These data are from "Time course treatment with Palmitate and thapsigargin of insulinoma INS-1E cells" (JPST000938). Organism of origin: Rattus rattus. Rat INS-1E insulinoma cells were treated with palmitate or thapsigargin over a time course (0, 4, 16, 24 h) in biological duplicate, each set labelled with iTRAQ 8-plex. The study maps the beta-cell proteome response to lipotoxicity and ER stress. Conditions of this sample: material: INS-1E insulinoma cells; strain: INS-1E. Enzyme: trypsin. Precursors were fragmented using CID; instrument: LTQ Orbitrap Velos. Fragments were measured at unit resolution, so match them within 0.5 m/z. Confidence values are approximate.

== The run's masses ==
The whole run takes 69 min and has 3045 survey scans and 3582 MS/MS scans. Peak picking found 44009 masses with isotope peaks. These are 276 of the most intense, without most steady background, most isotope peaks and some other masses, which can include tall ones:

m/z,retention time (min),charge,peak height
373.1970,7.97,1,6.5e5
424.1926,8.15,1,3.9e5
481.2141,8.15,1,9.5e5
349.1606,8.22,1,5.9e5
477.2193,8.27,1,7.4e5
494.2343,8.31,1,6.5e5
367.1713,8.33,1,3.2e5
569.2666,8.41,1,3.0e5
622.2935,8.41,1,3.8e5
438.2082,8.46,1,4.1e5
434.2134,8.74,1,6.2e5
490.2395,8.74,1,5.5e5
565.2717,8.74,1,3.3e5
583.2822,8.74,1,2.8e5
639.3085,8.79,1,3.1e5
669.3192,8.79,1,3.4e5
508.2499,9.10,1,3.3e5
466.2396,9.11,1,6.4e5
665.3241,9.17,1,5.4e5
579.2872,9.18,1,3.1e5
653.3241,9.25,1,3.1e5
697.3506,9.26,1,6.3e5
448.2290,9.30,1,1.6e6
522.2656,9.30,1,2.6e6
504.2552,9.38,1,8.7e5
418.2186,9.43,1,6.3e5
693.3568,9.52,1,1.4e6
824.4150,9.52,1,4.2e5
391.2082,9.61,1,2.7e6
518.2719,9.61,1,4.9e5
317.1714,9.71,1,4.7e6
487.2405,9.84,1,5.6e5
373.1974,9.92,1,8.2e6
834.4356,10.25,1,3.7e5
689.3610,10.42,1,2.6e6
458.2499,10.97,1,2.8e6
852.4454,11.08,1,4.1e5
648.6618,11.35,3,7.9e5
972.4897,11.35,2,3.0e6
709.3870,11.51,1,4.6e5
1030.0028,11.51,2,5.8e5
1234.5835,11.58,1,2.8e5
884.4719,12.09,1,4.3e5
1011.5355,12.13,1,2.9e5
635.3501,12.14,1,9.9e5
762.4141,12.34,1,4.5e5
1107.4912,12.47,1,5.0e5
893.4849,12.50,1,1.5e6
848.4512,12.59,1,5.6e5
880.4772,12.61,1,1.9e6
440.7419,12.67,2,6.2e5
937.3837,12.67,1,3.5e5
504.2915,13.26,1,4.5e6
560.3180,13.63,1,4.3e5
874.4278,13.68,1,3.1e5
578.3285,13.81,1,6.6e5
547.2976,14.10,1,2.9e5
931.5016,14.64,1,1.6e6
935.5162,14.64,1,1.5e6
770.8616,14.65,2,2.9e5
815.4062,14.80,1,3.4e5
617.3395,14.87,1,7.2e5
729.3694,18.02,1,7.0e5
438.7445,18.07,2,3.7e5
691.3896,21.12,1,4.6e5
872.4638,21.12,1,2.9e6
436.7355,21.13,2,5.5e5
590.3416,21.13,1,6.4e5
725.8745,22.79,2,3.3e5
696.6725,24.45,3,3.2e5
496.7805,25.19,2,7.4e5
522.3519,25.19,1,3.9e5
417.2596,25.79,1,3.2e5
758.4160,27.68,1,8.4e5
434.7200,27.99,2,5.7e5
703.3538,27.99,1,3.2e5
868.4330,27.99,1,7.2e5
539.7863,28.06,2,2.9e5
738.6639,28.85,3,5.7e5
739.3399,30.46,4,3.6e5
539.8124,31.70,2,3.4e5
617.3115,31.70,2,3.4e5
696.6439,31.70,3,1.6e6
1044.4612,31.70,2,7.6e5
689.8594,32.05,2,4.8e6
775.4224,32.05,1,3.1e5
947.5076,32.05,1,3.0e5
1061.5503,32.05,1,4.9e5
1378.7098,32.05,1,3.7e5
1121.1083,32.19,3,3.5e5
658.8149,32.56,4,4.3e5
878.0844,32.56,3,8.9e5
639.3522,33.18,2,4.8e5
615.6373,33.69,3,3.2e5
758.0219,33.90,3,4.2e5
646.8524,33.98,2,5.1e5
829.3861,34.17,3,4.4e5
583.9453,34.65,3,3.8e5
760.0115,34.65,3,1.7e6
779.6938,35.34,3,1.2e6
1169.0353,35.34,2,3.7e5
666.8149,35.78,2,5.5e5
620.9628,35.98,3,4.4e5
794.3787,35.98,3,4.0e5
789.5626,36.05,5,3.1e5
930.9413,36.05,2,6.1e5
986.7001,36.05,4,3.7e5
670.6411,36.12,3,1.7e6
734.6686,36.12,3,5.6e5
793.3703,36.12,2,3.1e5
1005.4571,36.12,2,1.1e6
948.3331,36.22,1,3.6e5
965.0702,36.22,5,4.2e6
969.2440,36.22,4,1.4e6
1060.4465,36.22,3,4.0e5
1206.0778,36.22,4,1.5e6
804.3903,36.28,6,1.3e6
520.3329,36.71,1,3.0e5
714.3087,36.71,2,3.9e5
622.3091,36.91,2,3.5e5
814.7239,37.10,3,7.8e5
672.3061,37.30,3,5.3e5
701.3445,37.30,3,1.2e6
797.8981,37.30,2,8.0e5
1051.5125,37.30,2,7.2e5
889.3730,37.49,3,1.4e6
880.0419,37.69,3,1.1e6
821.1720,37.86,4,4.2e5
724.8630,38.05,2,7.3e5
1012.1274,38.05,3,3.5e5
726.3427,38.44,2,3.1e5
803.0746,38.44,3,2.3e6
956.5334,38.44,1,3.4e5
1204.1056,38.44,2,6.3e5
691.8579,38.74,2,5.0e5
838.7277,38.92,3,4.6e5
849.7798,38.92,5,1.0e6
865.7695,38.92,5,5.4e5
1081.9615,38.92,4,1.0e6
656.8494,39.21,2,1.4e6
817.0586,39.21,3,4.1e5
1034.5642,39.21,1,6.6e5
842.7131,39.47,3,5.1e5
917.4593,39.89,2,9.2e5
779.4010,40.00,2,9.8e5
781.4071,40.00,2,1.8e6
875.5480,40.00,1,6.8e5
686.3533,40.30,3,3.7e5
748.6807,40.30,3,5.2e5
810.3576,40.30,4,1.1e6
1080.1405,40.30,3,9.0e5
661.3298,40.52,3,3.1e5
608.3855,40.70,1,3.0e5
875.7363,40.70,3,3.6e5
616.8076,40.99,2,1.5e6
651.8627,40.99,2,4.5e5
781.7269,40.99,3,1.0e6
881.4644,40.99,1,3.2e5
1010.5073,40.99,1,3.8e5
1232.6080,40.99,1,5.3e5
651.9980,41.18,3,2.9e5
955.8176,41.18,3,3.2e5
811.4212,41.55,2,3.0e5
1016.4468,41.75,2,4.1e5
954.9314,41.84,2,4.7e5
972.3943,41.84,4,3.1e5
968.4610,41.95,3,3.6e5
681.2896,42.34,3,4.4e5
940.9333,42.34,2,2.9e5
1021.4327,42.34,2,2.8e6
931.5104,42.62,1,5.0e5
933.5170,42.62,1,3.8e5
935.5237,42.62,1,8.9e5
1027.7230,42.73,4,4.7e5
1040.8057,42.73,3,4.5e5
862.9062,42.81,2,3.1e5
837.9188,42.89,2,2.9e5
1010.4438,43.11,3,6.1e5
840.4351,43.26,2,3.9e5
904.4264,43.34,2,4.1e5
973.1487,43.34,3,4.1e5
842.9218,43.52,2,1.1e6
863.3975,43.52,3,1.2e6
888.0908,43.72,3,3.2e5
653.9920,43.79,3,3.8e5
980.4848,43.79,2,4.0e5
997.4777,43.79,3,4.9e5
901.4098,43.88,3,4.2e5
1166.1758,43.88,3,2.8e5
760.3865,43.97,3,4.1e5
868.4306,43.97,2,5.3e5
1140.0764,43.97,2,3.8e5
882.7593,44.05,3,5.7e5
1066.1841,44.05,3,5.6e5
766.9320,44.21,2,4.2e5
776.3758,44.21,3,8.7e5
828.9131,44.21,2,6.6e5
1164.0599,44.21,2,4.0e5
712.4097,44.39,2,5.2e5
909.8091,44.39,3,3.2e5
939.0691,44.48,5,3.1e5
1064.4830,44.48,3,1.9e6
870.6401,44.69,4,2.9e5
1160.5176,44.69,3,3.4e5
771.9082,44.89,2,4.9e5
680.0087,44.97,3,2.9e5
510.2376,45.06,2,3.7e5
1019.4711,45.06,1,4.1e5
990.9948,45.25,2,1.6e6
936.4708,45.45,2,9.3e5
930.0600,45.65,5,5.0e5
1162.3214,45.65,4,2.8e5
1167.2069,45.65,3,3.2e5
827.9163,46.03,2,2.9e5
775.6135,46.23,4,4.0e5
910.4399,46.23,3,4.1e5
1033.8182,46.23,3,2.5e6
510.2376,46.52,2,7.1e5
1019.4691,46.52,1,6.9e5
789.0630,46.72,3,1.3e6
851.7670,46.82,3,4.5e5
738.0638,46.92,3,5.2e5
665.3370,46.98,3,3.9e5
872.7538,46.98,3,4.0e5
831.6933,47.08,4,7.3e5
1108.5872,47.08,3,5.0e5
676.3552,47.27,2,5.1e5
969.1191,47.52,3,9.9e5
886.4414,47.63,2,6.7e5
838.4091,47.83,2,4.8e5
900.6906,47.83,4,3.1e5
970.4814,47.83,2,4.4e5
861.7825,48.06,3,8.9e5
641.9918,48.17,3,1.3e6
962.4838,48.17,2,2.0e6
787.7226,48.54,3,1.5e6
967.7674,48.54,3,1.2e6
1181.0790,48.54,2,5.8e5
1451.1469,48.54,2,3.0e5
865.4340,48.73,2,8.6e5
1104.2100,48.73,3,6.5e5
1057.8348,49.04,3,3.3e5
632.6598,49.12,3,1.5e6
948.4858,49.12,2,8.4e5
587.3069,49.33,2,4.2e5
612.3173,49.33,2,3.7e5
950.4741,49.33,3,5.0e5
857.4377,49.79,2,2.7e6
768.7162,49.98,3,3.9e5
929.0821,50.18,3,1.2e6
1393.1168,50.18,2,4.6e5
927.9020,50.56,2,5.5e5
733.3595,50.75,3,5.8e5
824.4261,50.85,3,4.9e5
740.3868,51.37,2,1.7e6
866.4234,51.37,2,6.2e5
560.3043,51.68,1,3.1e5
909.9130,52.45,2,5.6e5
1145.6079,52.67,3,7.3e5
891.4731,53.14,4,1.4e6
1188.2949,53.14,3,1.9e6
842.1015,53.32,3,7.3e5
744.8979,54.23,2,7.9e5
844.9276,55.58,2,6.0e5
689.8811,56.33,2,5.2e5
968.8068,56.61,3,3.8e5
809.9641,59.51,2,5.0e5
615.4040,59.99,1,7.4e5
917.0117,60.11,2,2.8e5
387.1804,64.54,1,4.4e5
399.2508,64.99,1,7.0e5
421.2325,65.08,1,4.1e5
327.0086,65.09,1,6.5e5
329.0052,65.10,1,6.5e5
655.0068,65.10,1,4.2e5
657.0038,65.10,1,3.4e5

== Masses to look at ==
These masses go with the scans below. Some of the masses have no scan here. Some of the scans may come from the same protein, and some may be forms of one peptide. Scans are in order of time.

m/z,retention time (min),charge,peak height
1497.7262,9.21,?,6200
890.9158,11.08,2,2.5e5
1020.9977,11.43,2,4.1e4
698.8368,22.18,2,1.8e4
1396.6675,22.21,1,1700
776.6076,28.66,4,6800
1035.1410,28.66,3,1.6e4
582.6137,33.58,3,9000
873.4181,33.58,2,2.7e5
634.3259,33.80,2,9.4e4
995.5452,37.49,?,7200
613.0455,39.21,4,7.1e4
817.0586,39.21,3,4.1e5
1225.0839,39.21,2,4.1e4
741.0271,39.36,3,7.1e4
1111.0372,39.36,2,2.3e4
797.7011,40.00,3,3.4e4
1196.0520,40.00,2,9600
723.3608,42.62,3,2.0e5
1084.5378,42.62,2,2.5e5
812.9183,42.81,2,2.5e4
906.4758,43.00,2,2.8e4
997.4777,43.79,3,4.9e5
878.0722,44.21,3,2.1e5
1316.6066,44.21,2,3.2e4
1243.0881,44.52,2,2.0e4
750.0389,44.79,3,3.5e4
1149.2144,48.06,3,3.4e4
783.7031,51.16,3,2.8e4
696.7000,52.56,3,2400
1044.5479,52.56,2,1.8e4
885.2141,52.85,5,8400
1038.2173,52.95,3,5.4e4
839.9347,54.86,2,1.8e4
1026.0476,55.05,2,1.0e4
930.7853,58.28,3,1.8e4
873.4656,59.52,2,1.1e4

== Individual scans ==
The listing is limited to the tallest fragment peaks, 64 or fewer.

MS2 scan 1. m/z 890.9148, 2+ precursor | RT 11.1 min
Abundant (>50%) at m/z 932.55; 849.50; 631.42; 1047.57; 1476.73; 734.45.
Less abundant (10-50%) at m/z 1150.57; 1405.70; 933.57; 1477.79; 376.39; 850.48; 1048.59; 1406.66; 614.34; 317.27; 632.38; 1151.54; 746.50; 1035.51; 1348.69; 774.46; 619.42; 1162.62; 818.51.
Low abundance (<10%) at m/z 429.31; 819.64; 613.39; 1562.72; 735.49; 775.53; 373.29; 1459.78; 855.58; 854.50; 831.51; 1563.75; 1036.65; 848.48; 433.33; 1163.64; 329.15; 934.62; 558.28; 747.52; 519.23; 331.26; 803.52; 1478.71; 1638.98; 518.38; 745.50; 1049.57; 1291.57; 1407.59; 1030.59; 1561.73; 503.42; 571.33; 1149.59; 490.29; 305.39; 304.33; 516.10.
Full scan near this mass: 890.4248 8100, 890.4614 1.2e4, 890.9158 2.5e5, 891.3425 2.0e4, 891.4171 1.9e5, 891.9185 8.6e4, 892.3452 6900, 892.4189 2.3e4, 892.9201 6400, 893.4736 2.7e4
Marked peaks: [(317.27, "y3"), (503.42, "y5"), (631.42, "y6"), (746.50, "y7"), (932.55, "y9"), (1047.57, "y10"), (1162.62, "y11"), (1291.57, "y12"), (1348.69, "y13"), (1405.70, "y14"), (376.39, "b1"), (433.33, "b2"), (490.29, "b3"), (619.42, "b4"), (734.45, "b5"), (849.50, "b6"), (1035.51, "b8"), (1150.57, "b9"), (613.39, "y6-H2O"), (614.34, "y6-NH3"), (429.31, "y8-H2O++"), (1030.59, "y10-NH3"), (831.51, "b6-H2O"), (632.38, "y6 M+1"), (735.49, "b5 M+1"), (747.52, "y7 M+1"), (850.48, "b6 M+1"), (933.57, "y9 M+1"), (1036.65, "b8 M+1"), (1048.59, "y10 M+1"), (1151.54, "b9 M+1"), (1163.64, "y11 M+1"), (1406.66, "y14 M+1")]
Peptide call: [iTRAQ8plex]-AGGEDDGEDQSVAAR - high
Source protein: Zinc finger protein 787 (Zfp787, A6KS80, Rattus norvegicus)

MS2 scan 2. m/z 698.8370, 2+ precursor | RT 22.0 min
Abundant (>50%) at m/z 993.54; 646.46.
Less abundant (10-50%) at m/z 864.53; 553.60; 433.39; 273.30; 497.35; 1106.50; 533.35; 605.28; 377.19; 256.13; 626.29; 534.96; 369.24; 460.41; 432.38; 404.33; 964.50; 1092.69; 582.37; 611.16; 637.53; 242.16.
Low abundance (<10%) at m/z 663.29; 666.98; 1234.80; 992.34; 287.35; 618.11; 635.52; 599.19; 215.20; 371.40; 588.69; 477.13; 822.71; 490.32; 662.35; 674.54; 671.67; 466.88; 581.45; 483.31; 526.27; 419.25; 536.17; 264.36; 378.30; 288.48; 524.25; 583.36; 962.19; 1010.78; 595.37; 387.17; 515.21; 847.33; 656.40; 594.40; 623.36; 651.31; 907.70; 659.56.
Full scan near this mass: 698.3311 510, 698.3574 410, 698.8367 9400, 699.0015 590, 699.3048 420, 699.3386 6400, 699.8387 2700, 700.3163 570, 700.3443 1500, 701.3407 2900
Marked peaks: [(404.33, "y4"), (533.35, "y5"), (964.50, "y9"), (433.39, "b1"), (490.32, "b2"), (605.28, "b3"), (864.53, "b5"), (993.54, "b6"), (1106.50, "b7"), (1234.80, "b8"), (273.30, "y3-H2O"), (387.17, "y4-NH3")]
Peptide call: [iTRAQ8plex]-QGDC[Carbamidomethyl]VELQGS - high
Source protein: 7-methylguanosine phosphate-specific 5'-nucleotidase (Nt5c3b, Q6AYP7, Rattus norvegicus)

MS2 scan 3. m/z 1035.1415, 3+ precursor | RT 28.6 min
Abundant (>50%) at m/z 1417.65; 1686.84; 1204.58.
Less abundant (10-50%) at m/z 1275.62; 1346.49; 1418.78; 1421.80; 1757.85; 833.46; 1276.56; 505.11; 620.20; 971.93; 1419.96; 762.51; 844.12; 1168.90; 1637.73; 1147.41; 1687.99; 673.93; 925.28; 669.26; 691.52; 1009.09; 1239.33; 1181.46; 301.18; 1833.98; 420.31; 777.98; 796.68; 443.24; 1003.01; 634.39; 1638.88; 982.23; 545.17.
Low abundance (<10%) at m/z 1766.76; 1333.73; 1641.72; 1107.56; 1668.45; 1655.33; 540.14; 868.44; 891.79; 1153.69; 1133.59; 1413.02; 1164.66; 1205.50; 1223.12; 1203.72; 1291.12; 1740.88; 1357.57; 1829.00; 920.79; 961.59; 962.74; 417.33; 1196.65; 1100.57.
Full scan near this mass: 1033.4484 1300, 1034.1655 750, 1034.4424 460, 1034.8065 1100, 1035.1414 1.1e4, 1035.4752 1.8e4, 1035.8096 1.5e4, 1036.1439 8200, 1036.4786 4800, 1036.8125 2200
Marked peaks: [(505.11, "y5"), (634.39, "y6"), (1147.41, "y13"), (1686.84, "y19"), (844.12, "y19++"), (1757.85, "y20"), (1100.57, "y26++"), (420.31, "b1"), (620.20, "b3"), (691.52, "b4"), (833.46, "b6"), (417.33, "b6++"), (961.59, "b8"), (1133.59, "b10"), (1346.49, "b13"), (1417.65, "b14"), (1357.57, "b30++"), (1421.80, "b31++"), (1333.73, "y32-H2O++"), (1291.12, "b28-H2O++"), (762.51, "b5 or y8"), (1204.58, "y14 or b11"), (1275.62, "y15 or b12"), (1418.78, "b14 M+1"), (1687.99, "y19 M+1")]
Peptide call: [iTRAQ8plex]-DEAAAAAGGDAAAAPGEQAGGAGAEGAEGGESR - high
Source protein: Myristoylated alanine-rich C-kinase substrate (Marcks, P30009, Rattus norvegicus)

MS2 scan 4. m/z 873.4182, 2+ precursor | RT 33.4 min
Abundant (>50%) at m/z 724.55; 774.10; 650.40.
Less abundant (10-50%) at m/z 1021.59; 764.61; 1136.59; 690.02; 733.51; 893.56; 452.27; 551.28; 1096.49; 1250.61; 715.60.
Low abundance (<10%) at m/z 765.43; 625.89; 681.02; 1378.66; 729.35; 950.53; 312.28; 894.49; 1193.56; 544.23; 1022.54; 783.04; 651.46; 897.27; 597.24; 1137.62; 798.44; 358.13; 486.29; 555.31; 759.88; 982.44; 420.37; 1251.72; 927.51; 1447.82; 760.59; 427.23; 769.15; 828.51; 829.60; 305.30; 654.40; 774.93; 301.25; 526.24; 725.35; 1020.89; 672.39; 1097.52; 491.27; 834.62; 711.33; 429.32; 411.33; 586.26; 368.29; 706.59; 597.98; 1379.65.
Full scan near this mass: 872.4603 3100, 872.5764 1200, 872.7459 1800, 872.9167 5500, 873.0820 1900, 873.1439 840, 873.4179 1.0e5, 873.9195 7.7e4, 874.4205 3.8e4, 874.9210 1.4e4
Marked peaks: [(368.29, "y3"), (982.44, "y10"), (1096.49, "y11"), (452.27, "b1"), (551.28, "b2"), (650.40, "b3"), (764.61, "b4"), (893.56, "b5"), (950.53, "b6"), (1021.59, "b7"), (1136.59, "b8"), (1193.56, "b9"), (1250.61, "b10"), (1378.66, "b11"), (1447.82, "b12-H2O"), (651.46, "b3 M+1"), (765.43, "b4 M+1"), (894.49, "b5 M+1"), (1022.54, "b7 M+1"), (1097.52, "y11 M+1"), (1137.62, "b8 M+1"), (1251.72, "b10 M+1"), (1379.65, "b11 M+1")]
Peptide call: [iTRAQ8plex]-M[Oxidation]VVNEGADGGQSVY - high
Source protein: Adenosine 5'-monophosphoramidase HINT1 (Hint1, P62959, Rattus norvegicus)

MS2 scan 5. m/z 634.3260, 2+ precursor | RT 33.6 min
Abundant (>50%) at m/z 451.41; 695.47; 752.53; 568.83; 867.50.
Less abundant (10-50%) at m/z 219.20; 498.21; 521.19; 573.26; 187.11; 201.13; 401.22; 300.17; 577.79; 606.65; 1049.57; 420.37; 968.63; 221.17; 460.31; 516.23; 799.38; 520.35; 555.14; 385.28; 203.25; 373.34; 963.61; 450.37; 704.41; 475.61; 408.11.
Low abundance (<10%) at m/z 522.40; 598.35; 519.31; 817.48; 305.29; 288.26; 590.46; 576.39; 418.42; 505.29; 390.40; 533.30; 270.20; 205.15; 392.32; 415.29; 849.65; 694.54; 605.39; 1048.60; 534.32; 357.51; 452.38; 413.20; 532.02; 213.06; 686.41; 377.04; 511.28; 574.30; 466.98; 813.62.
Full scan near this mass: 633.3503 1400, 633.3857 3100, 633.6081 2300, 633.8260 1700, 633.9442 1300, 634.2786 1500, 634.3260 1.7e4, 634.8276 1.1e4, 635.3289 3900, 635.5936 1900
Marked peaks: [(451.41, "y1"), (598.35, "y2"), (695.47, "y3"), (752.53, "y4"), (867.50, "y5"), (968.63, "y6"), (577.79, "y8++"), (300.17, "b3"), (401.22, "b4"), (516.23, "b5"), (573.26, "b6"), (817.48, "b8"), (849.65, "y5-H2O"), (568.83, "y8-H2O++"), (498.21, "b5-H2O"), (799.38, "b8-H2O"), (452.38, "y1 M+1"), (574.30, "b6 M+1")]
Peptide call: [Acetyl]-AGETDGPFK[iTRAQ8plex] - high
Source protein: Mannose-P-dolichol utilization defect 1 protein (Mpdu1, A6HFS6, Rattus norvegicus)

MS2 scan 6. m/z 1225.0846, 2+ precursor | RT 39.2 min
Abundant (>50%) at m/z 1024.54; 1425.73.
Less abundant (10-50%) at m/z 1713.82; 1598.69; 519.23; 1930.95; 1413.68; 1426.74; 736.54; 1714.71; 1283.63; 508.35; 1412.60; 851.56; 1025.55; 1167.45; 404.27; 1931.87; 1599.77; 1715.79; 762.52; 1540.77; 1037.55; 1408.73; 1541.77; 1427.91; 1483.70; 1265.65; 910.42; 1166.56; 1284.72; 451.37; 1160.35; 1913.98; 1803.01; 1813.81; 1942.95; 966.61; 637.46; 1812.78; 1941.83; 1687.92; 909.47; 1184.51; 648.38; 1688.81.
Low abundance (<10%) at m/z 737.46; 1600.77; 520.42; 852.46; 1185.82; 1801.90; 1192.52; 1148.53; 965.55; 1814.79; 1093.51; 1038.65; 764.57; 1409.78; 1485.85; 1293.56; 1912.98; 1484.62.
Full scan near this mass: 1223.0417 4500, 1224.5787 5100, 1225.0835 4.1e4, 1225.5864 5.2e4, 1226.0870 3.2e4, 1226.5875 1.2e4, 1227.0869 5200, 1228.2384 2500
Marked peaks: [(451.37, "y1"), (508.35, "y2"), (637.46, "y3"), (736.54, "y4"), (851.56, "y5"), (966.61, "y6"), (1037.55, "y7"), (1425.73, "y10"), (1540.77, "y11"), (1687.92, "y12"), (1801.90, "y13"), (1930.95, "y14"), (404.27, "b1"), (519.23, "b2"), (648.38, "b3"), (762.52, "b4"), (909.47, "b5"), (1024.54, "b6"), (1184.51, "b7"), (1283.63, "b8"), (1412.60, "b9"), (1483.70, "b10"), (1598.69, "b11"), (1713.82, "b12"), (1812.78, "b13"), (1941.83, "b14"), (1148.53, "y8-H2O"), (1408.73, "y10-NH3"), (1912.98, "y14-H2O"), (1167.45, "b7-NH3"), (1166.56, "b7-H2O or y8"), (1265.65, "y9 or b8-H2O"), (1913.98, "y14-NH3 or a14"), (520.42, "b2 M+1"), (737.46, "y4 M+1"), (852.46, "y5 M+1"), (1025.55, "b6 M+1"), (1038.65, "y7 M+1"), (1284.72, "b8 M+1"), (1409.78, "y10-NH3 M+1"), (1413.68, "b9 M+1"), (1426.74, "y10 M+1"), (1484.62, "b10 M+1"), (1541.77, "y11 M+1"), (1599.77, "b11 M+1"), (1688.81, "y12 M+1"), (1714.71, "b12 M+1"), (1813.81, "b13 M+1"), (1931.87, "y14 M+1"), (1942.95, "b14 M+1")]
Peptide call: [iTRAQ8plex]-VDENFDC[Carbamidomethyl]VEADDVEGK[iTRAQ8plex] - high
Source protein: Histone acetyltransferase type B catalytic subunit (Hat1, Q5M939, Rattus norvegicus)

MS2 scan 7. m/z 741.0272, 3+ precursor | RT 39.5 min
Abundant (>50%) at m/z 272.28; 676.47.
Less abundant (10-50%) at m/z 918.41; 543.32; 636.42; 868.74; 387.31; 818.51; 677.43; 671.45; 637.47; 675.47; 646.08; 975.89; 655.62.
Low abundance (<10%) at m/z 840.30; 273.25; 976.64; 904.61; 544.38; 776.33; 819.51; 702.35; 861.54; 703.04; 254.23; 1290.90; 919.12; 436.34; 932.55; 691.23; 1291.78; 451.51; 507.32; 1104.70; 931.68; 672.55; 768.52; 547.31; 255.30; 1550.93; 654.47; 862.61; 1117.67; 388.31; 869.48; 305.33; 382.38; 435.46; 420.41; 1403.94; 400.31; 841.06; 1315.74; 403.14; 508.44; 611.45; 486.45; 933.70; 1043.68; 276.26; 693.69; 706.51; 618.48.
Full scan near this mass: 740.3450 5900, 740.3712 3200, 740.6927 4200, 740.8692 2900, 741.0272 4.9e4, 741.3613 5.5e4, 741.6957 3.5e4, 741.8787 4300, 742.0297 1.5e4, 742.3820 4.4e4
Marked peaks: [(272.28, "y2"), (387.31, "y3"), (486.45, "y4"), (543.32, "y5"), (671.45, "y6"), (818.51, "y7"), (931.68, "y8"), (1117.67, "y10"), (420.41, "b1"), (507.32, "b2"), (636.42, "b3"), (861.54, "b5"), (976.64, "b6"), (1104.70, "b7"), (646.08, "b9++"), (702.35, "b10++"), (1550.93, "b11"), (840.30, "b12++"), (868.74, "b13++"), (918.41, "b14++"), (975.89, "b15++"), (654.47, "y6-NH3"), (618.48, "b3-H2O"), (388.31, "y3 M+1"), (544.38, "y5 M+1"), (637.47, "b3 M+1"), (672.55, "y6 M+1"), (819.51, "y7 M+1"), (862.61, "b5 M+1")]
Peptide call: [iTRAQ8plex]-N[Deamidated]SEPQDQGELFQGVDPR - high
Source protein: Neurosecretory protein VGF (Vgf, P20156, Rattus norvegicus)

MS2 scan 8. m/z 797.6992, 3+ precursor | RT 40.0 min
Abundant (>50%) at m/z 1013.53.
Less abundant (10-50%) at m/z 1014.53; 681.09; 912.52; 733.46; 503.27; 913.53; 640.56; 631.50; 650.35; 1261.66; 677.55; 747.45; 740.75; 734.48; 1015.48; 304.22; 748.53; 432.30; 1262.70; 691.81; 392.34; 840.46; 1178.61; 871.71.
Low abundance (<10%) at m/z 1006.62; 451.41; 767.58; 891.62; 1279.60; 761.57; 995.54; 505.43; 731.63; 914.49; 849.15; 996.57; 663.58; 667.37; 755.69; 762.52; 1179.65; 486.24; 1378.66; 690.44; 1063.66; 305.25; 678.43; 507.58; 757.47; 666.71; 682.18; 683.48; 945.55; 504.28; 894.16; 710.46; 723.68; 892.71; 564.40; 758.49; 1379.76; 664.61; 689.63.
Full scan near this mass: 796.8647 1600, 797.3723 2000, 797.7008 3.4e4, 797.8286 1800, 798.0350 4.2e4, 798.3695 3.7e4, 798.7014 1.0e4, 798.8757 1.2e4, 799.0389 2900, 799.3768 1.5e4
Marked peaks: [(304.22, "y2"), (432.30, "y3"), (503.27, "y4"), (650.35, "y5"), (912.52, "y7"), (1013.53, "y8"), (392.34, "b1"), (505.43, "b2"), (677.55, "b4"), (891.62, "b6"), (1006.62, "b7"), (1063.66, "b8"), (1178.61, "b9"), (1279.60, "b10"), (640.56, "b10++"), (1378.66, "b11"), (740.75, "b12++"), (871.71, "b14++"), (486.24, "y4-NH3"), (995.54, "y8-H2O"), (1261.66, "b10-H2O"), (631.50, "b10-H2O++"), (681.09, "b11-H2O++"), (731.63, "b12-H2O++"), (504.28, "y4 M+1"), (678.43, "b4 M+1"), (892.71, "b6 M+1"), (1014.53, "y8 M+1"), (1179.65, "b9 M+1"), (1262.70, "b10-H2O M+1"), (1379.76, "b11 M+1")]
Peptide call: [iTRAQ8plex]-SLGDVDDGDTVTDFM[Oxidation]AQER - high
Source protein: Ribosome-releasing factor 2, mitochondrial (Gfm2, Q5BJP6, Rattus norvegicus)

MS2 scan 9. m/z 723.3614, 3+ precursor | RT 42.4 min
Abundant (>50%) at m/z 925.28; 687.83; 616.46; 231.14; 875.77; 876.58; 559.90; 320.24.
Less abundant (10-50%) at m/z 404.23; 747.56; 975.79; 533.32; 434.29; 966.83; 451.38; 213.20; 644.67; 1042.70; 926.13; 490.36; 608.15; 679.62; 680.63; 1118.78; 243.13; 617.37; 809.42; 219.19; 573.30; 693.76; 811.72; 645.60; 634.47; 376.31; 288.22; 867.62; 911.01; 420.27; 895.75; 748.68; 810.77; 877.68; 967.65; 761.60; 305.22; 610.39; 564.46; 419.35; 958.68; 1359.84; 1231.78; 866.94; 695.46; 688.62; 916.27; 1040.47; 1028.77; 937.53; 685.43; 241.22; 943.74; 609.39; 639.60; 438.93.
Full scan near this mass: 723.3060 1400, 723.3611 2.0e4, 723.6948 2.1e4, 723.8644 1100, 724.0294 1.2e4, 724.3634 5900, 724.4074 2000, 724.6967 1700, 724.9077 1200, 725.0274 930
Marked peaks: [(219.19, "y2"), (320.24, "y3"), (419.35, "y4"), (695.46, "y6"), (809.42, "y7"), (937.53, "y8"), (434.29, "b1"), (533.32, "b2"), (634.47, "b3"), (747.56, "b4"), (1118.78, "b7"), (559.90, "b7++"), (1231.78, "b8"), (1359.84, "b9"), (875.77, "b12++"), (925.28, "b13++"), (975.79, "b14++"), (916.27, "b13-H2O++"), (966.83, "b14-H2O++"), (616.46, "b8++ or b3-H2O"), (748.68, "b4 M+1")]
Peptide call: [iTRAQ8plex]-EVTLENQLQNM[Oxidation]EVTEA - high
Source protein: Serine--tRNA ligase, cytoplasmic (Sars1, Q6P799, Rattus norvegicus)

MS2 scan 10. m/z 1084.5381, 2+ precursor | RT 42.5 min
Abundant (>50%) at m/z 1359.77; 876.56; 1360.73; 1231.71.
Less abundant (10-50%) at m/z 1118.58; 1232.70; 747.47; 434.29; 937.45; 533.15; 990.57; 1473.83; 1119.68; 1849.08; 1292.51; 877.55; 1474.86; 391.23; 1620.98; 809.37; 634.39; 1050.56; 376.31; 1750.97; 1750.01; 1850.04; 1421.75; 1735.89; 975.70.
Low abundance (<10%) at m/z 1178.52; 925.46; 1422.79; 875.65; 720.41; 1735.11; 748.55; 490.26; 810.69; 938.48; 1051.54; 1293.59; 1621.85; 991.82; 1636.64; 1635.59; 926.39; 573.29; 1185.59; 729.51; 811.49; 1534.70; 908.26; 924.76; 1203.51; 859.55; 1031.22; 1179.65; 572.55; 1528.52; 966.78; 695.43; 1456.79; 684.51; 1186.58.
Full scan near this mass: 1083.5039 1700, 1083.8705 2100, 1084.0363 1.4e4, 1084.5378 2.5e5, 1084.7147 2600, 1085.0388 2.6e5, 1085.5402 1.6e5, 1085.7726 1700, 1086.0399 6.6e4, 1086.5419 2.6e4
Same neutral mass as scan 9, at another charge and at about the same time. Shared peaks include scan 9's b3, b4, b7, b8, b9, y6, y7 and y8.
Marked peaks: [(695.43, "y6"), (809.37, "y7"), (937.45, "y8"), (1050.56, "y9"), (1178.52, "y10"), (1292.51, "y11"), (1421.75, "y12"), (1534.70, "y13"), (434.29, "b1"), (634.39, "b3"), (747.47, "b4"), (876.56, "b5"), (990.57, "b6"), (1118.58, "b7"), (1231.71, "b8"), (1359.77, "b9"), (1473.83, "b10"), (1620.98, "b11"), (1750.01, "b12"), (1849.08, "b13"), (729.51, "b4-H2O"), (859.55, "b5-NH3"), (1456.79, "b10-NH3"), (748.55, "b4 M+1"), (877.55, "b5 M+1"), (938.48, "y8 M+1"), (1051.54, "y9 M+1"), (1119.68, "b7 M+1"), (1179.65, "y10 M+1"), (1232.70, "b8 M+1"), (1293.59, "y11 M+1"), (1360.73, "b9 M+1"), (1422.79, "y12 M+1"), (1474.86, "b10 M+1"), (1621.85, "b11 M+1"), (1750.97, "b12 M+1"), (1850.04, "b13 M+1")]
Peptide call: [iTRAQ8plex]-EVTLENQLQNM[Oxidation]EVTEA - high
Source protein: Serine--tRNA ligase, cytoplasmic (Sars1, Q6P799, Rattus norvegicus)

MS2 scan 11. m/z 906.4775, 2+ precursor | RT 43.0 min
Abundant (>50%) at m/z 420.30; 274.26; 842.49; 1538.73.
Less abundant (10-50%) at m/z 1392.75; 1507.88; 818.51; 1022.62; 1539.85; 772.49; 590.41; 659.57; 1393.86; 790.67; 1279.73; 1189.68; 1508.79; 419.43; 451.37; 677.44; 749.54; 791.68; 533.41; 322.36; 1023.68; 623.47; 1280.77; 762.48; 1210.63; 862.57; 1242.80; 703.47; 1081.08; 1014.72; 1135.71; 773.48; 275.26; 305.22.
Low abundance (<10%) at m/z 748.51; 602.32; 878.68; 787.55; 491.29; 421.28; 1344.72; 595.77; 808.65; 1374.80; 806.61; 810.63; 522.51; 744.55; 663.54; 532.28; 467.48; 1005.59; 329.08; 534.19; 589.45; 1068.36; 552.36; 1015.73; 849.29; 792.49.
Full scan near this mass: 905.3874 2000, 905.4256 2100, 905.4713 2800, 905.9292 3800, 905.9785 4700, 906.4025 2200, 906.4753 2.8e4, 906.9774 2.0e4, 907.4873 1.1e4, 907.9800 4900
Marked peaks: [(274.26, "y2"), (602.32, "y5"), (749.54, "y6"), (1022.62, "y9"), (1135.71, "y10"), (1279.73, "y12"), (1392.75, "y13"), (420.30, "b1"), (533.41, "b2"), (590.41, "b3"), (677.44, "b4"), (790.67, "b5"), (1210.63, "b9"), (1538.73, "b12"), (1005.59, "y9-NH3"), (1374.80, "y13-H2O"), (659.57, "b4-H2O"), (772.49, "b5-H2O"), (762.48, "a5"), (421.28, "b1 M+1"), (773.48, "b5-H2O M+1"), (1023.68, "y9 M+1"), (1280.77, "y12 M+1"), (1393.86, "y13 M+1"), (1539.85, "b12 M+1")]
Peptide call: [iTRAQ8plex]-DLGSLN[Deamidated]GTFVNDVR - medium
Source protein: Centrosomal protein 170B (Cep170b, D4A1G8, Rattus norvegicus), if the peptide is right

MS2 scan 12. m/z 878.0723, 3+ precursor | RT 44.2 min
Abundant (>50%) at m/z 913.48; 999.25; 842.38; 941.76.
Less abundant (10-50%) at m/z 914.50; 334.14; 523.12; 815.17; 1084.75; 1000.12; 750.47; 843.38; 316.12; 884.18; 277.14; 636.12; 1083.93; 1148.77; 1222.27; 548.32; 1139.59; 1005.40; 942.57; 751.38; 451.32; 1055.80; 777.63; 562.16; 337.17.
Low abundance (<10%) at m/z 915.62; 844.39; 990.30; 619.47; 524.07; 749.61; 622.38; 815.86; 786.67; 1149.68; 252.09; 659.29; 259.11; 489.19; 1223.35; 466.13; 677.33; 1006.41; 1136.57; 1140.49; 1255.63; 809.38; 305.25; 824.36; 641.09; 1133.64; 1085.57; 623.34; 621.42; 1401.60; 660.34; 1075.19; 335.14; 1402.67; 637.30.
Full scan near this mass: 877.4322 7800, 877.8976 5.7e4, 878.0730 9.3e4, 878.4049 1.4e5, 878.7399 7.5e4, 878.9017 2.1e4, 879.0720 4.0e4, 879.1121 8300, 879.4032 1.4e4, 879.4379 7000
Marked peaks: [(451.32, "y1"), (621.42, "y3"), (777.63, "y4"), (619.47, "y8++"), (749.61, "y10++"), (884.18, "y13++"), (941.76, "y14++"), (999.25, "y15++"), (1055.80, "y16++"), (1083.93, "y17++"), (1148.77, "y18++"), (1222.27, "y19++"), (815.17, "y19+++"), (337.17, "b2"), (466.13, "b3"), (523.12, "b4"), (636.12, "b5"), (1133.64, "y7-NH3"), (1075.19, "y17-H2O++"), (1139.59, "y18-H2O++"), (524.07, "b4 M+1"), (637.30, "b5 M+1")]
Peptide call: [Acetyl]-M[Oxidation]M[Oxidation]EGLDDGPDFLSEEDRGLK[iTRAQ8plex] - high
Source protein: Sorting nexin (Snx6, A0A8I5ZS69, Rattus norvegicus)

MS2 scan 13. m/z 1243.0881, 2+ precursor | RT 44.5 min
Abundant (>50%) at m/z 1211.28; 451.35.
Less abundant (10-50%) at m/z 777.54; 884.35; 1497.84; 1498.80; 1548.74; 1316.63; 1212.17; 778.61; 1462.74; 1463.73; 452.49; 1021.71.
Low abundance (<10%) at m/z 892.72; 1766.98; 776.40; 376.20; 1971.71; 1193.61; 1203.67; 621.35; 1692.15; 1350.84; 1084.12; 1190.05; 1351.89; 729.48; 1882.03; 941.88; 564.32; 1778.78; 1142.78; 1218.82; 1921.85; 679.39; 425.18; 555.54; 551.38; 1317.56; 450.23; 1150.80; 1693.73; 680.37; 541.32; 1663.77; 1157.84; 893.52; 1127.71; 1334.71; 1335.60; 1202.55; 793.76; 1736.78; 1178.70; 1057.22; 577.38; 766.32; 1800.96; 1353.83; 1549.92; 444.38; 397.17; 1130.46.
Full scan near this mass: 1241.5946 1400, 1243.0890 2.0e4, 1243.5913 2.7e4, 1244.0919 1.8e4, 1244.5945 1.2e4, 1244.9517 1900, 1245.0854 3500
Compared with scan 12, this peptide measures about 147.03 Da lighter. Shared peaks include that scan's y1, y3, y4, y13++ and y17++. Shifted by that mass: that scan's b4 to 376.20 (b3 here).
Marked peaks: [(451.35, "y1"), (621.35, "y3"), (777.54, "y4"), (892.72, "y5"), (1021.71, "y6"), (1150.80, "y7"), (1350.84, "y9"), (1497.84, "y10"), (1766.98, "y13"), (884.35, "y13++"), (1882.03, "y14"), (1084.12, "y17++"), (376.20, "b3"), (776.40, "b7"), (1335.60, "b12"), (1921.85, "b17"), (452.49, "y1 M+1"), (778.61, "y4 M+1"), (1351.89, "y9 M+1"), (1498.80, "y10 M+1")]
Peptide call: [Acetyl]-M[Oxidation]EGLDDGPDFLSEEDRGLK[iTRAQ8plex] - high
Source protein: Sorting nexin (Snx6, A0A8I5ZS69, Rattus norvegicus)

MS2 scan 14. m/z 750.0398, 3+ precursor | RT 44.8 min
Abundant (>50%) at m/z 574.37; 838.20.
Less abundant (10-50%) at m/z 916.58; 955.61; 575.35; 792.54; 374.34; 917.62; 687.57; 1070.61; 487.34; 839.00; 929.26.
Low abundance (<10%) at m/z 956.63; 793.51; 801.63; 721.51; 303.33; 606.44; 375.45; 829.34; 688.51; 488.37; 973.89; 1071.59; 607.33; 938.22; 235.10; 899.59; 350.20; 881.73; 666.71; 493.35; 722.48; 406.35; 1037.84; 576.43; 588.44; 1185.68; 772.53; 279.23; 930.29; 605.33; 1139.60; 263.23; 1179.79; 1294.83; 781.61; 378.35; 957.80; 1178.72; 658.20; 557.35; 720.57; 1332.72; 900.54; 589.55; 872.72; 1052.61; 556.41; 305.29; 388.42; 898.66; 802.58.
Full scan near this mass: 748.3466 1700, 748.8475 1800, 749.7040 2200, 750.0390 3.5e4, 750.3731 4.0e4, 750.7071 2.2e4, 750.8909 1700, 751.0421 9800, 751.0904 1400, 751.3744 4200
Marked peaks: [(303.33, "y2"), (374.34, "y3"), (487.34, "y4"), (574.37, "y5"), (687.57, "y6"), (801.63, "y7"), (916.58, "y8"), (1178.72, "y10"), (406.35, "b1"), (493.35, "b2"), (606.44, "b3"), (721.51, "b4"), (792.54, "b5"), (955.61, "b6"), (1070.61, "b7"), (1185.68, "b8"), (1332.72, "b9"), (781.61, "b11++"), (838.20, "b12++"), (938.22, "b14++"), (556.41, "y5-H2O"), (899.59, "y8-NH3"), (588.44, "b3-H2O"), (1052.61, "b7-H2O"), (772.53, "b11-H2O++"), (929.26, "b14-H2O++"), (378.35, "a1"), (375.45, "y3 M+1"), (488.37, "y4 M+1"), (575.35, "y5 M+1"), (688.51, "y6 M+1"), (722.48, "b4 M+1"), (793.51, "b5 M+1"), (802.58, "y7 M+1"), (900.54, "y8-NH3 M+1"), (917.62, "y8 M+1"), (956.63, "b6 M+1"), (1071.59, "b7 M+1")]
Peptide call: [iTRAQ8plex]-TSIDAYDN[Deamidated]FDNISLAQR - fairly high
Source protein: Clathrin heavy chain 1 (Cltc, P11442, Rattus norvegicus)

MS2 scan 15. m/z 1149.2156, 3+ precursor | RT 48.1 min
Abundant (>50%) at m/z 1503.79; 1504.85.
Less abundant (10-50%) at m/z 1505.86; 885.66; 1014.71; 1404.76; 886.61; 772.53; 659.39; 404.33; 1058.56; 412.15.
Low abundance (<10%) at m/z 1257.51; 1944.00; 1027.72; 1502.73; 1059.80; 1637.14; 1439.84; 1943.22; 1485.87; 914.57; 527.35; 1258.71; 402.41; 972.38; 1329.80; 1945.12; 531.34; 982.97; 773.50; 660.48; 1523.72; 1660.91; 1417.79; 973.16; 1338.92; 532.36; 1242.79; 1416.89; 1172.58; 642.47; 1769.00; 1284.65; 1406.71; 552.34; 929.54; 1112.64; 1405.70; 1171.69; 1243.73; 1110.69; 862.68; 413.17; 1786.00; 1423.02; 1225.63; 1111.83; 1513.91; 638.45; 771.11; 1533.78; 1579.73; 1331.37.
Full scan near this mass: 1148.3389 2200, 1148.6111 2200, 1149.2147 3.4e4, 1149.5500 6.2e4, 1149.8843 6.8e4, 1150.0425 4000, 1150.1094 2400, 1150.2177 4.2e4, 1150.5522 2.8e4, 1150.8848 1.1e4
Marked peaks: [(402.41, "y3"), (531.34, "y4"), (659.39, "y5"), (772.53, "y6"), (885.66, "y7"), (1014.71, "y8"), (1242.79, "y10"), (1329.80, "y11"), (1416.89, "y12"), (1660.91, "y14"), (972.38, "y17++"), (404.33, "b1"), (914.57, "b5"), (1027.72, "b6"), (1404.76, "b9"), (1503.79, "b10"), (1786.00, "b13"), (642.47, "y5-NH3"), (1485.87, "b10-H2O"), (660.48, "y5 M+1"), (773.50, "y6 M+1"), (1243.73, "y10 M+1"), (1405.70, "b9 M+1"), (1504.85, "b10 M+1")]
Peptide call: [iTRAQ8plex]-VM[Dioxidation]SEMLTEM[Oxidation]VPGQEDSSDLELLQELNR - low; [iTRAQ8plex]-VMSEM[Dioxidation]LTEM[Oxidation]VPGQEDSSDLELLQELNR - very low; [iTRAQ8plex]-VM[Oxidation]SEM[Dioxidation]LTEMVPGQEDSSDLELLQELNR - very low
The doubt is over which residue is modified.
Source protein: Target of myb1 like 2 membrane trafficking protein (Tom1l2, A0A8I5ZP70, Rattus norvegicus)

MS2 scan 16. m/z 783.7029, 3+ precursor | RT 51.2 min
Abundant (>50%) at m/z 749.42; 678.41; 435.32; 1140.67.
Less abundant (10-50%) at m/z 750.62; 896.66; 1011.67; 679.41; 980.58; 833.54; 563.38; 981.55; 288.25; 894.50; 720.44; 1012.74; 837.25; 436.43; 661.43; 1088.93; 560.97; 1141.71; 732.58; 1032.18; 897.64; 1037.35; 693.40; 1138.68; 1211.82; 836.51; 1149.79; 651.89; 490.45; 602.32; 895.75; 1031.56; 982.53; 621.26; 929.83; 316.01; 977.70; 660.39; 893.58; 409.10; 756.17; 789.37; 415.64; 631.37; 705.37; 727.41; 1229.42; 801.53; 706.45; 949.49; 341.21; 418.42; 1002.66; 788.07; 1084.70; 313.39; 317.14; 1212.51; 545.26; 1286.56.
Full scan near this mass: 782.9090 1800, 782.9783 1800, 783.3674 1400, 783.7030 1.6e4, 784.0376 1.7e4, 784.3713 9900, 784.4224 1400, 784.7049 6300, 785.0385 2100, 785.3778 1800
Marked peaks: [(288.25, "y2"), (435.32, "y3"), (563.38, "y4"), (678.41, "y5"), (749.42, "y6"), (896.66, "y7"), (1011.67, "y8"), (1140.67, "y9"), (490.45, "b2"), (720.44, "b4"), (833.54, "b5"), (980.58, "b6"), (1138.68, "b8"), (727.41, "b11++"), (836.51, "b13++"), (1031.56, "b16++"), (660.39, "y5-H2O"), (436.43, "y3 M+1"), (679.41, "y5 M+1"), (750.62, "y6 M+1"), (897.64, "y7 M+1"), (1012.74, "y8 M+1"), (1141.71, "y9 M+1")]
Peptide call: [iTRAQ8plex]-GQN[Deamidated]DLM[Oxidation]GTAEDFADQFLR - fairly high; [iTRAQ8plex]-GQ[Deamidated]NDLM[Oxidation]GTAEDFADQFLR - very low
The doubt is over which residue is modified.
Source protein: Surfeit locus protein 1 (Surf4, A0A8L2UMZ7, Rattus norvegicus)

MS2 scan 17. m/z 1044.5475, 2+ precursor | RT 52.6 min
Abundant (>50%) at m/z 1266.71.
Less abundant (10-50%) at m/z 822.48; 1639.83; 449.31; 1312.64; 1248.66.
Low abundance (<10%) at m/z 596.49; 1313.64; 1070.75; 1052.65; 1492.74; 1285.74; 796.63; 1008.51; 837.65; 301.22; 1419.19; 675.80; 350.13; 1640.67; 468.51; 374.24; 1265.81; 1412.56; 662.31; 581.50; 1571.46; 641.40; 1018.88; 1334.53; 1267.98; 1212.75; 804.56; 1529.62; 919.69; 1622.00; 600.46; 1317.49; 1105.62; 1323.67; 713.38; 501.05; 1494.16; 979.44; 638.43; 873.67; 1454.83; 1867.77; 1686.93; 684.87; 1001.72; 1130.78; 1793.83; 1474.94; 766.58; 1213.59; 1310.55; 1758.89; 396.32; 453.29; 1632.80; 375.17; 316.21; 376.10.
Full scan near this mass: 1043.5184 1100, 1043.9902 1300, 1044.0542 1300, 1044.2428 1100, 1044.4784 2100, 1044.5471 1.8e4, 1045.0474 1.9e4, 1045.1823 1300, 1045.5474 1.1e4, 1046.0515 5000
Marked peaks: [(449.31, "y4"), (596.49, "y5"), (822.48, "y7"), (1105.62, "y10"), (468.51, "b1"), (581.50, "b2"), (1070.75, "b7"), (1266.71, "b9"), (1492.74, "b11"), (1639.83, "b12"), (804.56, "y7-H2O"), (1052.65, "b7-H2O"), (1248.66, "b9-H2O"), (1474.94, "b11-H2O"), (1622.00, "b12-H2O"), (1640.67, "b12 M+1")]
Peptide call: [iTRAQ8plex]-YILSDSSPVPEFPVAY - fairly high
Source protein: Carnitine O-palmitoyltransferase 2, mitochondrial (Cpt2, P18886, Rattus norvegicus)

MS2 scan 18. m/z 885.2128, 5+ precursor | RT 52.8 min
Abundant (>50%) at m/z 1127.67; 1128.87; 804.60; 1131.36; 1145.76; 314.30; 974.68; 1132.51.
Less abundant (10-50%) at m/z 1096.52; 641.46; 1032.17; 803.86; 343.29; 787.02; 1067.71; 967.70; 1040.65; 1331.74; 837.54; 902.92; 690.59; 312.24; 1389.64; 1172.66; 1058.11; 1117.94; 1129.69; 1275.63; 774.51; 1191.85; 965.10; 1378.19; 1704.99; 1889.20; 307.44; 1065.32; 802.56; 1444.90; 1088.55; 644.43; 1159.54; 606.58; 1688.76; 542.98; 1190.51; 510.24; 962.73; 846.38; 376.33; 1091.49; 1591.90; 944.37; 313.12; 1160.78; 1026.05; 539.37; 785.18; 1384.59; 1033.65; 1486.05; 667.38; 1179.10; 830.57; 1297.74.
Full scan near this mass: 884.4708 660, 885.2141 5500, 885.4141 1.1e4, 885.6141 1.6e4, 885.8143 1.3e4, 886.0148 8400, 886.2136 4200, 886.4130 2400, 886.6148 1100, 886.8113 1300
Marked peaks: [(641.46, "y5"), (1127.67, "y9"), (1389.64, "y11"), (802.56, "y13++"), (690.59, "b4"), (804.60, "b5"), (1331.74, "b10"), (1444.90, "b11"), (1145.76, "b18++"), (1058.11, "y19-H2O++"), (1128.87, "y9 M+1")]
Peptide call: [iTRAQ8plex]-SLGQNPTEAELQDM[Oxidation]INEVDADGNGTIDFPEFLTMM[Dioxidation]AR - very low; [iTRAQ8plex]-SLGQNPTEAELQDM[Oxidation]INEVDADGNGTIDFPEFLTM[Dioxidation]MAR - very low
The doubt is over which residue is modified.
Source protein: Calmodulin-1 (Calm1, P0DP29, Rattus norvegicus), if the peptide is right

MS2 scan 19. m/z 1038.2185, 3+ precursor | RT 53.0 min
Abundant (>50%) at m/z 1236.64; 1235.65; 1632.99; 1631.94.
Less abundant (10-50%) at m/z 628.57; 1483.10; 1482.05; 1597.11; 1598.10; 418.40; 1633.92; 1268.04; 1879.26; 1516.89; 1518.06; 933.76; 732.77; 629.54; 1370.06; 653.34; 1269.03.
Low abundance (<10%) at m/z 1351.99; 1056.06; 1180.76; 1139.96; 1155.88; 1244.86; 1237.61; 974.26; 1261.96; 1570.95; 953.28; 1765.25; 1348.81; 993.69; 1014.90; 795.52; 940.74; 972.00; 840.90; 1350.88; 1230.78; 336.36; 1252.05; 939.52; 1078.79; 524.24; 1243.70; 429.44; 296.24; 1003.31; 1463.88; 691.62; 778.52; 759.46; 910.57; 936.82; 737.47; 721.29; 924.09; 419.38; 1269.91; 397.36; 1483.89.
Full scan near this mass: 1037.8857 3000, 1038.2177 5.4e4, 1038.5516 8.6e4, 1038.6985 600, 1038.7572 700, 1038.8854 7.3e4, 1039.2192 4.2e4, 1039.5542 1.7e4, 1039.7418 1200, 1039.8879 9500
Marked peaks: [(653.34, "y5"), (795.52, "y7"), (910.57, "y8"), (1235.65, "y11"), (1348.81, "y12"), (1516.89, "y14"), (1631.94, "y15"), (418.40, "b1"), (628.57, "b3"), (1268.04, "b9"), (1482.05, "b11"), (1597.11, "b12"), (1765.25, "b14"), (1230.78, "b21++"), (778.52, "y7-NH3"), (1350.88, "b10-H2O"), (1351.99, "b10-NH3"), (732.77, "b11-H2O++"), (419.38, "b1 M+1"), (629.54, "b3 M+1"), (1269.03, "b9 M+1"), (1483.10, "b11 M+1"), (1518.06, "y14 M+1"), (1598.10, "b12 M+1")]
Peptide call: [iTRAQ8plex]-LPIPDSQVLTIDPALPVEDAAEDYAR - high
Source protein: 6-phosphogluconolactonase (Pgls, P85971, Rattus norvegicus)

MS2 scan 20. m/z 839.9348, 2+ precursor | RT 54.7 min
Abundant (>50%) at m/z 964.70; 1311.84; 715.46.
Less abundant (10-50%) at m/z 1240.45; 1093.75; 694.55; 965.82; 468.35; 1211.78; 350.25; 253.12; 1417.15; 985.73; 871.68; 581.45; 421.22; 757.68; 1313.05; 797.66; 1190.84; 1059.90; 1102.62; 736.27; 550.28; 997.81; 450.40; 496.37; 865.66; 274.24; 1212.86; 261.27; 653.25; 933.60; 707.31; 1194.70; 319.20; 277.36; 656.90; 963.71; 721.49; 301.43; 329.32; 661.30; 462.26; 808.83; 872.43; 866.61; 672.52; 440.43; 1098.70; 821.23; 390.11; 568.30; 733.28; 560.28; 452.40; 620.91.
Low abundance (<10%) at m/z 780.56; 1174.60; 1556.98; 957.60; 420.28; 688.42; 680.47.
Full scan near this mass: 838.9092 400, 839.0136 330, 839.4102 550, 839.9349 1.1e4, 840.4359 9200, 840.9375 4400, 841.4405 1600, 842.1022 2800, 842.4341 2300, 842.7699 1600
Marked peaks: [(253.12, "y2"), (715.46, "y6"), (1098.70, "y10"), (1211.78, "y11"), (468.35, "b1"), (581.45, "b2"), (694.55, "b3"), (865.66, "b5"), (964.70, "b6"), (1093.75, "b7"), (1311.84, "b9"), (350.25, "y3-H2O"), (1194.70, "y11-NH3"), (440.43, "a1"), (780.56, "a4"), (866.61, "b5 M+1"), (965.82, "b6 M+1"), (1212.86, "y11 M+1")]
Peptide call: [iTRAQ8plex]-YLLNGVEFADSF - high
Source protein: Aromatic-L-amino-acid decarboxylase (Ddc, P14173, Rattus norvegicus)

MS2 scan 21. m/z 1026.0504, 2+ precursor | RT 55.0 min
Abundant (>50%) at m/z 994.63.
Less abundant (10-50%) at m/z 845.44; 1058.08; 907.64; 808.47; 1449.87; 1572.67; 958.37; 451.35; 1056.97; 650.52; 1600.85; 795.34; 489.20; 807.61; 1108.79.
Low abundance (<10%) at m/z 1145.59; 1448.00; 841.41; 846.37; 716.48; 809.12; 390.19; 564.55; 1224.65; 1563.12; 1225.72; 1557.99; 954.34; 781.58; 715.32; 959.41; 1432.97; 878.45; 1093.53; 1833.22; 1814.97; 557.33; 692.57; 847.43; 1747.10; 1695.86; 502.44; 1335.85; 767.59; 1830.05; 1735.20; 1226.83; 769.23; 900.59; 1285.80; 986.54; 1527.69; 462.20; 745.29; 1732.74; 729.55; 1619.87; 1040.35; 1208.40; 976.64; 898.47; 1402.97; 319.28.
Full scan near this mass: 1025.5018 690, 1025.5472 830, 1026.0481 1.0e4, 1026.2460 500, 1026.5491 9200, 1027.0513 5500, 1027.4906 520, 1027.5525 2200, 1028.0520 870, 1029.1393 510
Marked peaks: [(451.35, "y1"), (564.55, "y2"), (808.47, "y4"), (907.64, "y5"), (994.63, "y6"), (1335.85, "y9"), (1449.87, "y10"), (319.28, "b2"), (390.19, "b3"), (489.20, "b4"), (716.48, "b6"), (845.44, "b7"), (958.37, "b8"), (1600.85, "b14"), (976.64, "y6-H2O"), (1432.97, "y10-NH3"), (846.37, "b7 M+1"), (959.41, "b8 M+1")]
Peptide call: [Acetyl]-M[Oxidation]EAVLNELVSVEDLK[iTRAQ8plex] - high
Source protein: Mitochondrial fission 1 protein (Fis1, P84817, Rattus norvegicus)

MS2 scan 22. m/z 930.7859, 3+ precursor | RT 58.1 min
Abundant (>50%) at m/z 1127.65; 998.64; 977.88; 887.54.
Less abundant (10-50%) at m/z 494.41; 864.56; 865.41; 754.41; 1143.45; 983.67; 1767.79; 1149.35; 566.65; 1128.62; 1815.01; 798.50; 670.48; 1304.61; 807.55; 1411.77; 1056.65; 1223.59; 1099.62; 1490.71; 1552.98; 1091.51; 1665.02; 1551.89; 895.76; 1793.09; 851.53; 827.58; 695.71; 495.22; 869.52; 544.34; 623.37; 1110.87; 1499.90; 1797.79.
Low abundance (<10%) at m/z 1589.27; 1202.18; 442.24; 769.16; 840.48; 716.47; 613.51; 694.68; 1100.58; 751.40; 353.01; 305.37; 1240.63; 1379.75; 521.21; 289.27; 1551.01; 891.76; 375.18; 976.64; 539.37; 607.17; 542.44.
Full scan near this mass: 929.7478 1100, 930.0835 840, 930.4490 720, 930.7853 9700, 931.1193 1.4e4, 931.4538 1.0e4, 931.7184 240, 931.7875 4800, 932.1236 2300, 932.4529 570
Marked peaks: [(494.41, "y3"), (754.41, "y5"), (869.52, "y6"), (998.64, "y7"), (1127.65, "y8"), (1240.63, "y9"), (1411.77, "y11"), (694.68, "b3"), (807.55, "b4"), (864.56, "b5"), (977.88, "b6"), (1379.75, "b10"), (1551.01, "b12"), (1793.09, "b14"), (1149.35, "b18++"), (375.18, "y2-H2O"), (851.53, "y6-H2O"), (1223.59, "y9-NH3"), (983.67, "y17-H2O++"), (495.22, "y3 M+1"), (1128.62, "y8 M+1")]
Peptide call: [iTRAQ8plex]-IFELGLGDDDGNLEEDFITW[Dioxidation]R - fairly high
Source protein: NADPH--cytochrome P450 reductase (Por, P00388, Rattus norvegicus)

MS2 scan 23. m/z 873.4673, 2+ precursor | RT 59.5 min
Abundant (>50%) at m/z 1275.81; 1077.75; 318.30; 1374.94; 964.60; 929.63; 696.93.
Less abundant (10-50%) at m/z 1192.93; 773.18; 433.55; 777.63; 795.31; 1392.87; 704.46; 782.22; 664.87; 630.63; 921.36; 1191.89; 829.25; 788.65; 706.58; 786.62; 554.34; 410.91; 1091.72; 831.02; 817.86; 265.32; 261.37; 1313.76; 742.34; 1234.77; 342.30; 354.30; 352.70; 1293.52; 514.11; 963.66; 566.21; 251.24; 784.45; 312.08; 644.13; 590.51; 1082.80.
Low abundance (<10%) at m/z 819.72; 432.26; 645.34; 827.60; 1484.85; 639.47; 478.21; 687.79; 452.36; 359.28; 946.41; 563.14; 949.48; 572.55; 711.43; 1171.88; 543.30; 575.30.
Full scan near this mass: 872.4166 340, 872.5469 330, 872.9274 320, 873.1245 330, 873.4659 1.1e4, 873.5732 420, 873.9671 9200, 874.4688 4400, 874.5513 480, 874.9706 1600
Marked peaks: [(354.30, "y3"), (554.34, "y5"), (929.63, "y8"), (1313.76, "y12"), (433.55, "b1"), (575.30, "b3"), (704.46, "b4"), (964.60, "b6"), (1077.75, "b7"), (1192.93, "b8"), (1392.87, "b10"), (1275.81, "b9-H2O"), (1374.94, "b10-H2O")]
Peptide call: [iTRAQ8plex]-QAAELFLDTVSTF - high
Source protein: 26S proteasome non-ATPase regulatory subunit 6 (Psmd6, Q6PCT9, Rattus norvegicus)

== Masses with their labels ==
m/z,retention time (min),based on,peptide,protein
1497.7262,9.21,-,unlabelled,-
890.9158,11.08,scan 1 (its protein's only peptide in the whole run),[iTRAQ8plex]-AGGEDDGEDQSVAAR,Zfp787 (rests on one peptide)
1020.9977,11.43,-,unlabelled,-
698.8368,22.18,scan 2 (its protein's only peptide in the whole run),[iTRAQ8plex]-QGDC[Carbamidomethyl]VELQGS,Nt5c3b (rests on one peptide)
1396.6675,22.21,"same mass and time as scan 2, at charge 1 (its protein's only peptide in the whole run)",[iTRAQ8plex]-QGDC[Carbamidomethyl]VELQGS,Nt5c3b (rests on one peptide)
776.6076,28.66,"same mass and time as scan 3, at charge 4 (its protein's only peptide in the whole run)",[iTRAQ8plex]-DEAAAAAGGDAAAAPGEQAGGAGAEGAEGGESR,Marcks (rests on one peptide)
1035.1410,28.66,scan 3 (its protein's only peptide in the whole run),[iTRAQ8plex]-DEAAAAAGGDAAAAPGEQAGGAGAEGAEGGESR,Marcks (rests on one peptide)
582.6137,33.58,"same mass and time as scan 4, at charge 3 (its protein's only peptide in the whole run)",[iTRAQ8plex]-M[Oxidation]VVNEGADGGQSVY,Hint1 (rests on one peptide)
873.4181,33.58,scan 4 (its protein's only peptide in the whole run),[iTRAQ8plex]-M[Oxidation]VVNEGADGGQSVY,Hint1 (rests on one peptide)
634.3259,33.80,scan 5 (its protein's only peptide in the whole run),[Acetyl]-AGETDGPFK[iTRAQ8plex],Mpdu1 (rests on one peptide)
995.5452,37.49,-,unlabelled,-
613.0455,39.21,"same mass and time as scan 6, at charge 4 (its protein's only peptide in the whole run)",[iTRAQ8plex]-VDENFDC[Carbamidomethyl]VEADDVEGK[iTRAQ8plex],Hat1 (rests on one peptide)
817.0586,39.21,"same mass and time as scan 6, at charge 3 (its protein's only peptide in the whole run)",[iTRAQ8plex]-VDENFDC[Carbamidomethyl]VEADDVEGK[iTRAQ8plex],Hat1 (rests on one peptide)
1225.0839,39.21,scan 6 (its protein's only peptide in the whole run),[iTRAQ8plex]-VDENFDC[Carbamidomethyl]VEADDVEGK[iTRAQ8plex],Hat1 (rests on one peptide)
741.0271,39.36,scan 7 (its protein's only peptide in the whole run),[iTRAQ8plex]-N[Deamidated]SEPQDQGELFQGVDPR,Vgf (rests on one peptide)
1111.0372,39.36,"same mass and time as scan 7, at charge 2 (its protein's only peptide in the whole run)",[iTRAQ8plex]-N[Deamidated]SEPQDQGELFQGVDPR,Vgf (rests on one peptide)
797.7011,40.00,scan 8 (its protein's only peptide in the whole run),[iTRAQ8plex]-SLGDVDDGDTVTDFM[Oxidation]AQER,Gfm2 (rests on one peptide)
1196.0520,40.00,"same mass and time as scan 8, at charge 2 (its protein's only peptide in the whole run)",[iTRAQ8plex]-SLGDVDDGDTVTDFM[Oxidation]AQER,Gfm2 (rests on one peptide)
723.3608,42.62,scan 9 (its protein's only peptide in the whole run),[iTRAQ8plex]-EVTLENQLQNM[Oxidation]EVTEA,Sars1 (rests on one peptide)
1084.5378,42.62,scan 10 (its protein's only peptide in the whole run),[iTRAQ8plex]-EVTLENQLQNM[Oxidation]EVTEA,Sars1 (rests on one peptide)
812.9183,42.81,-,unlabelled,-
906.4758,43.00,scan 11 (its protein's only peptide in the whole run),[iTRAQ8plex]-DLGSLN[Deamidated]GTFVNDVR (uncertain),"Cep170b, if the peptide is right (rests on one peptide)"
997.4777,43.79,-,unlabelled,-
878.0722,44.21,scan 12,[Acetyl]-M[Oxidation]M[Oxidation]EGLDDGPDFLSEEDRGLK[iTRAQ8plex],Snx6
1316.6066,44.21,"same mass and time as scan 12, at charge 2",[Acetyl]-M[Oxidation]M[Oxidation]EGLDDGPDFLSEEDRGLK[iTRAQ8plex],Snx6
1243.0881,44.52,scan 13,[Acetyl]-M[Oxidation]EGLDDGPDFLSEEDRGLK[iTRAQ8plex],Snx6
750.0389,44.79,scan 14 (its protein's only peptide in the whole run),[iTRAQ8plex]-TSIDAYDN[Deamidated]FDNISLAQR,Cltc (rests on one peptide)
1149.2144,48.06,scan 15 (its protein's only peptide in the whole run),[iTRAQ8plex]-VM[Dioxidation]SEMLTEM[Oxidation]VPGQEDSSDLELLQELNR (site uncertain),Tom1l2 (rests on one peptide)
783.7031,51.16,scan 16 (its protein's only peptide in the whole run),[iTRAQ8plex]-GQN[Deamidated]DLM[Oxidation]GTAEDFADQFLR (site uncertain),Surf4 (rests on one peptide)
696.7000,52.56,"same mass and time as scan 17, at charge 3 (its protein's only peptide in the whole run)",[iTRAQ8plex]-YILSDSSPVPEFPVAY,Cpt2 (rests on one peptide)
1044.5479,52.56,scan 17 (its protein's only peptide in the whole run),[iTRAQ8plex]-YILSDSSPVPEFPVAY,Cpt2 (rests on one peptide)
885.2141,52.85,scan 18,[iTRAQ8plex]-SLGQNPTEAELQDM[Oxidation]INEVDADGNGTIDFPEFLTMM[Dioxidation]AR (only a guess),"Calm1, if the peptide is right"
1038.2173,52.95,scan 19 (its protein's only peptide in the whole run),[iTRAQ8plex]-LPIPDSQVLTIDPALPVEDAAEDYAR,Pgls (rests on one peptide)
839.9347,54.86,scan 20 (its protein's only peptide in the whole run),[iTRAQ8plex]-YLLNGVEFADSF,Ddc (rests on one peptide)
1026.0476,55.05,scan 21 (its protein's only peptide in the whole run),[Acetyl]-M[Oxidation]EAVLNELVSVEDLK[iTRAQ8plex],Fis1 (rests on one peptide)
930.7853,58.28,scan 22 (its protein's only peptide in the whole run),[iTRAQ8plex]-IFELGLGDDDGNLEEDFITW[Dioxidation]R,Por (rests on one peptide)
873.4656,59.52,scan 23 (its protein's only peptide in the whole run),[iTRAQ8plex]-QAAELFLDTVSTF,Psmd6 (rests on one peptide)

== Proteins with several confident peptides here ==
- Scans 12 and 13: 2 peptides of Sorting nexin (Snx6, A0A8I5ZS69, Rattus norvegicus). These scans cover residues 1-20 of its 407 residues.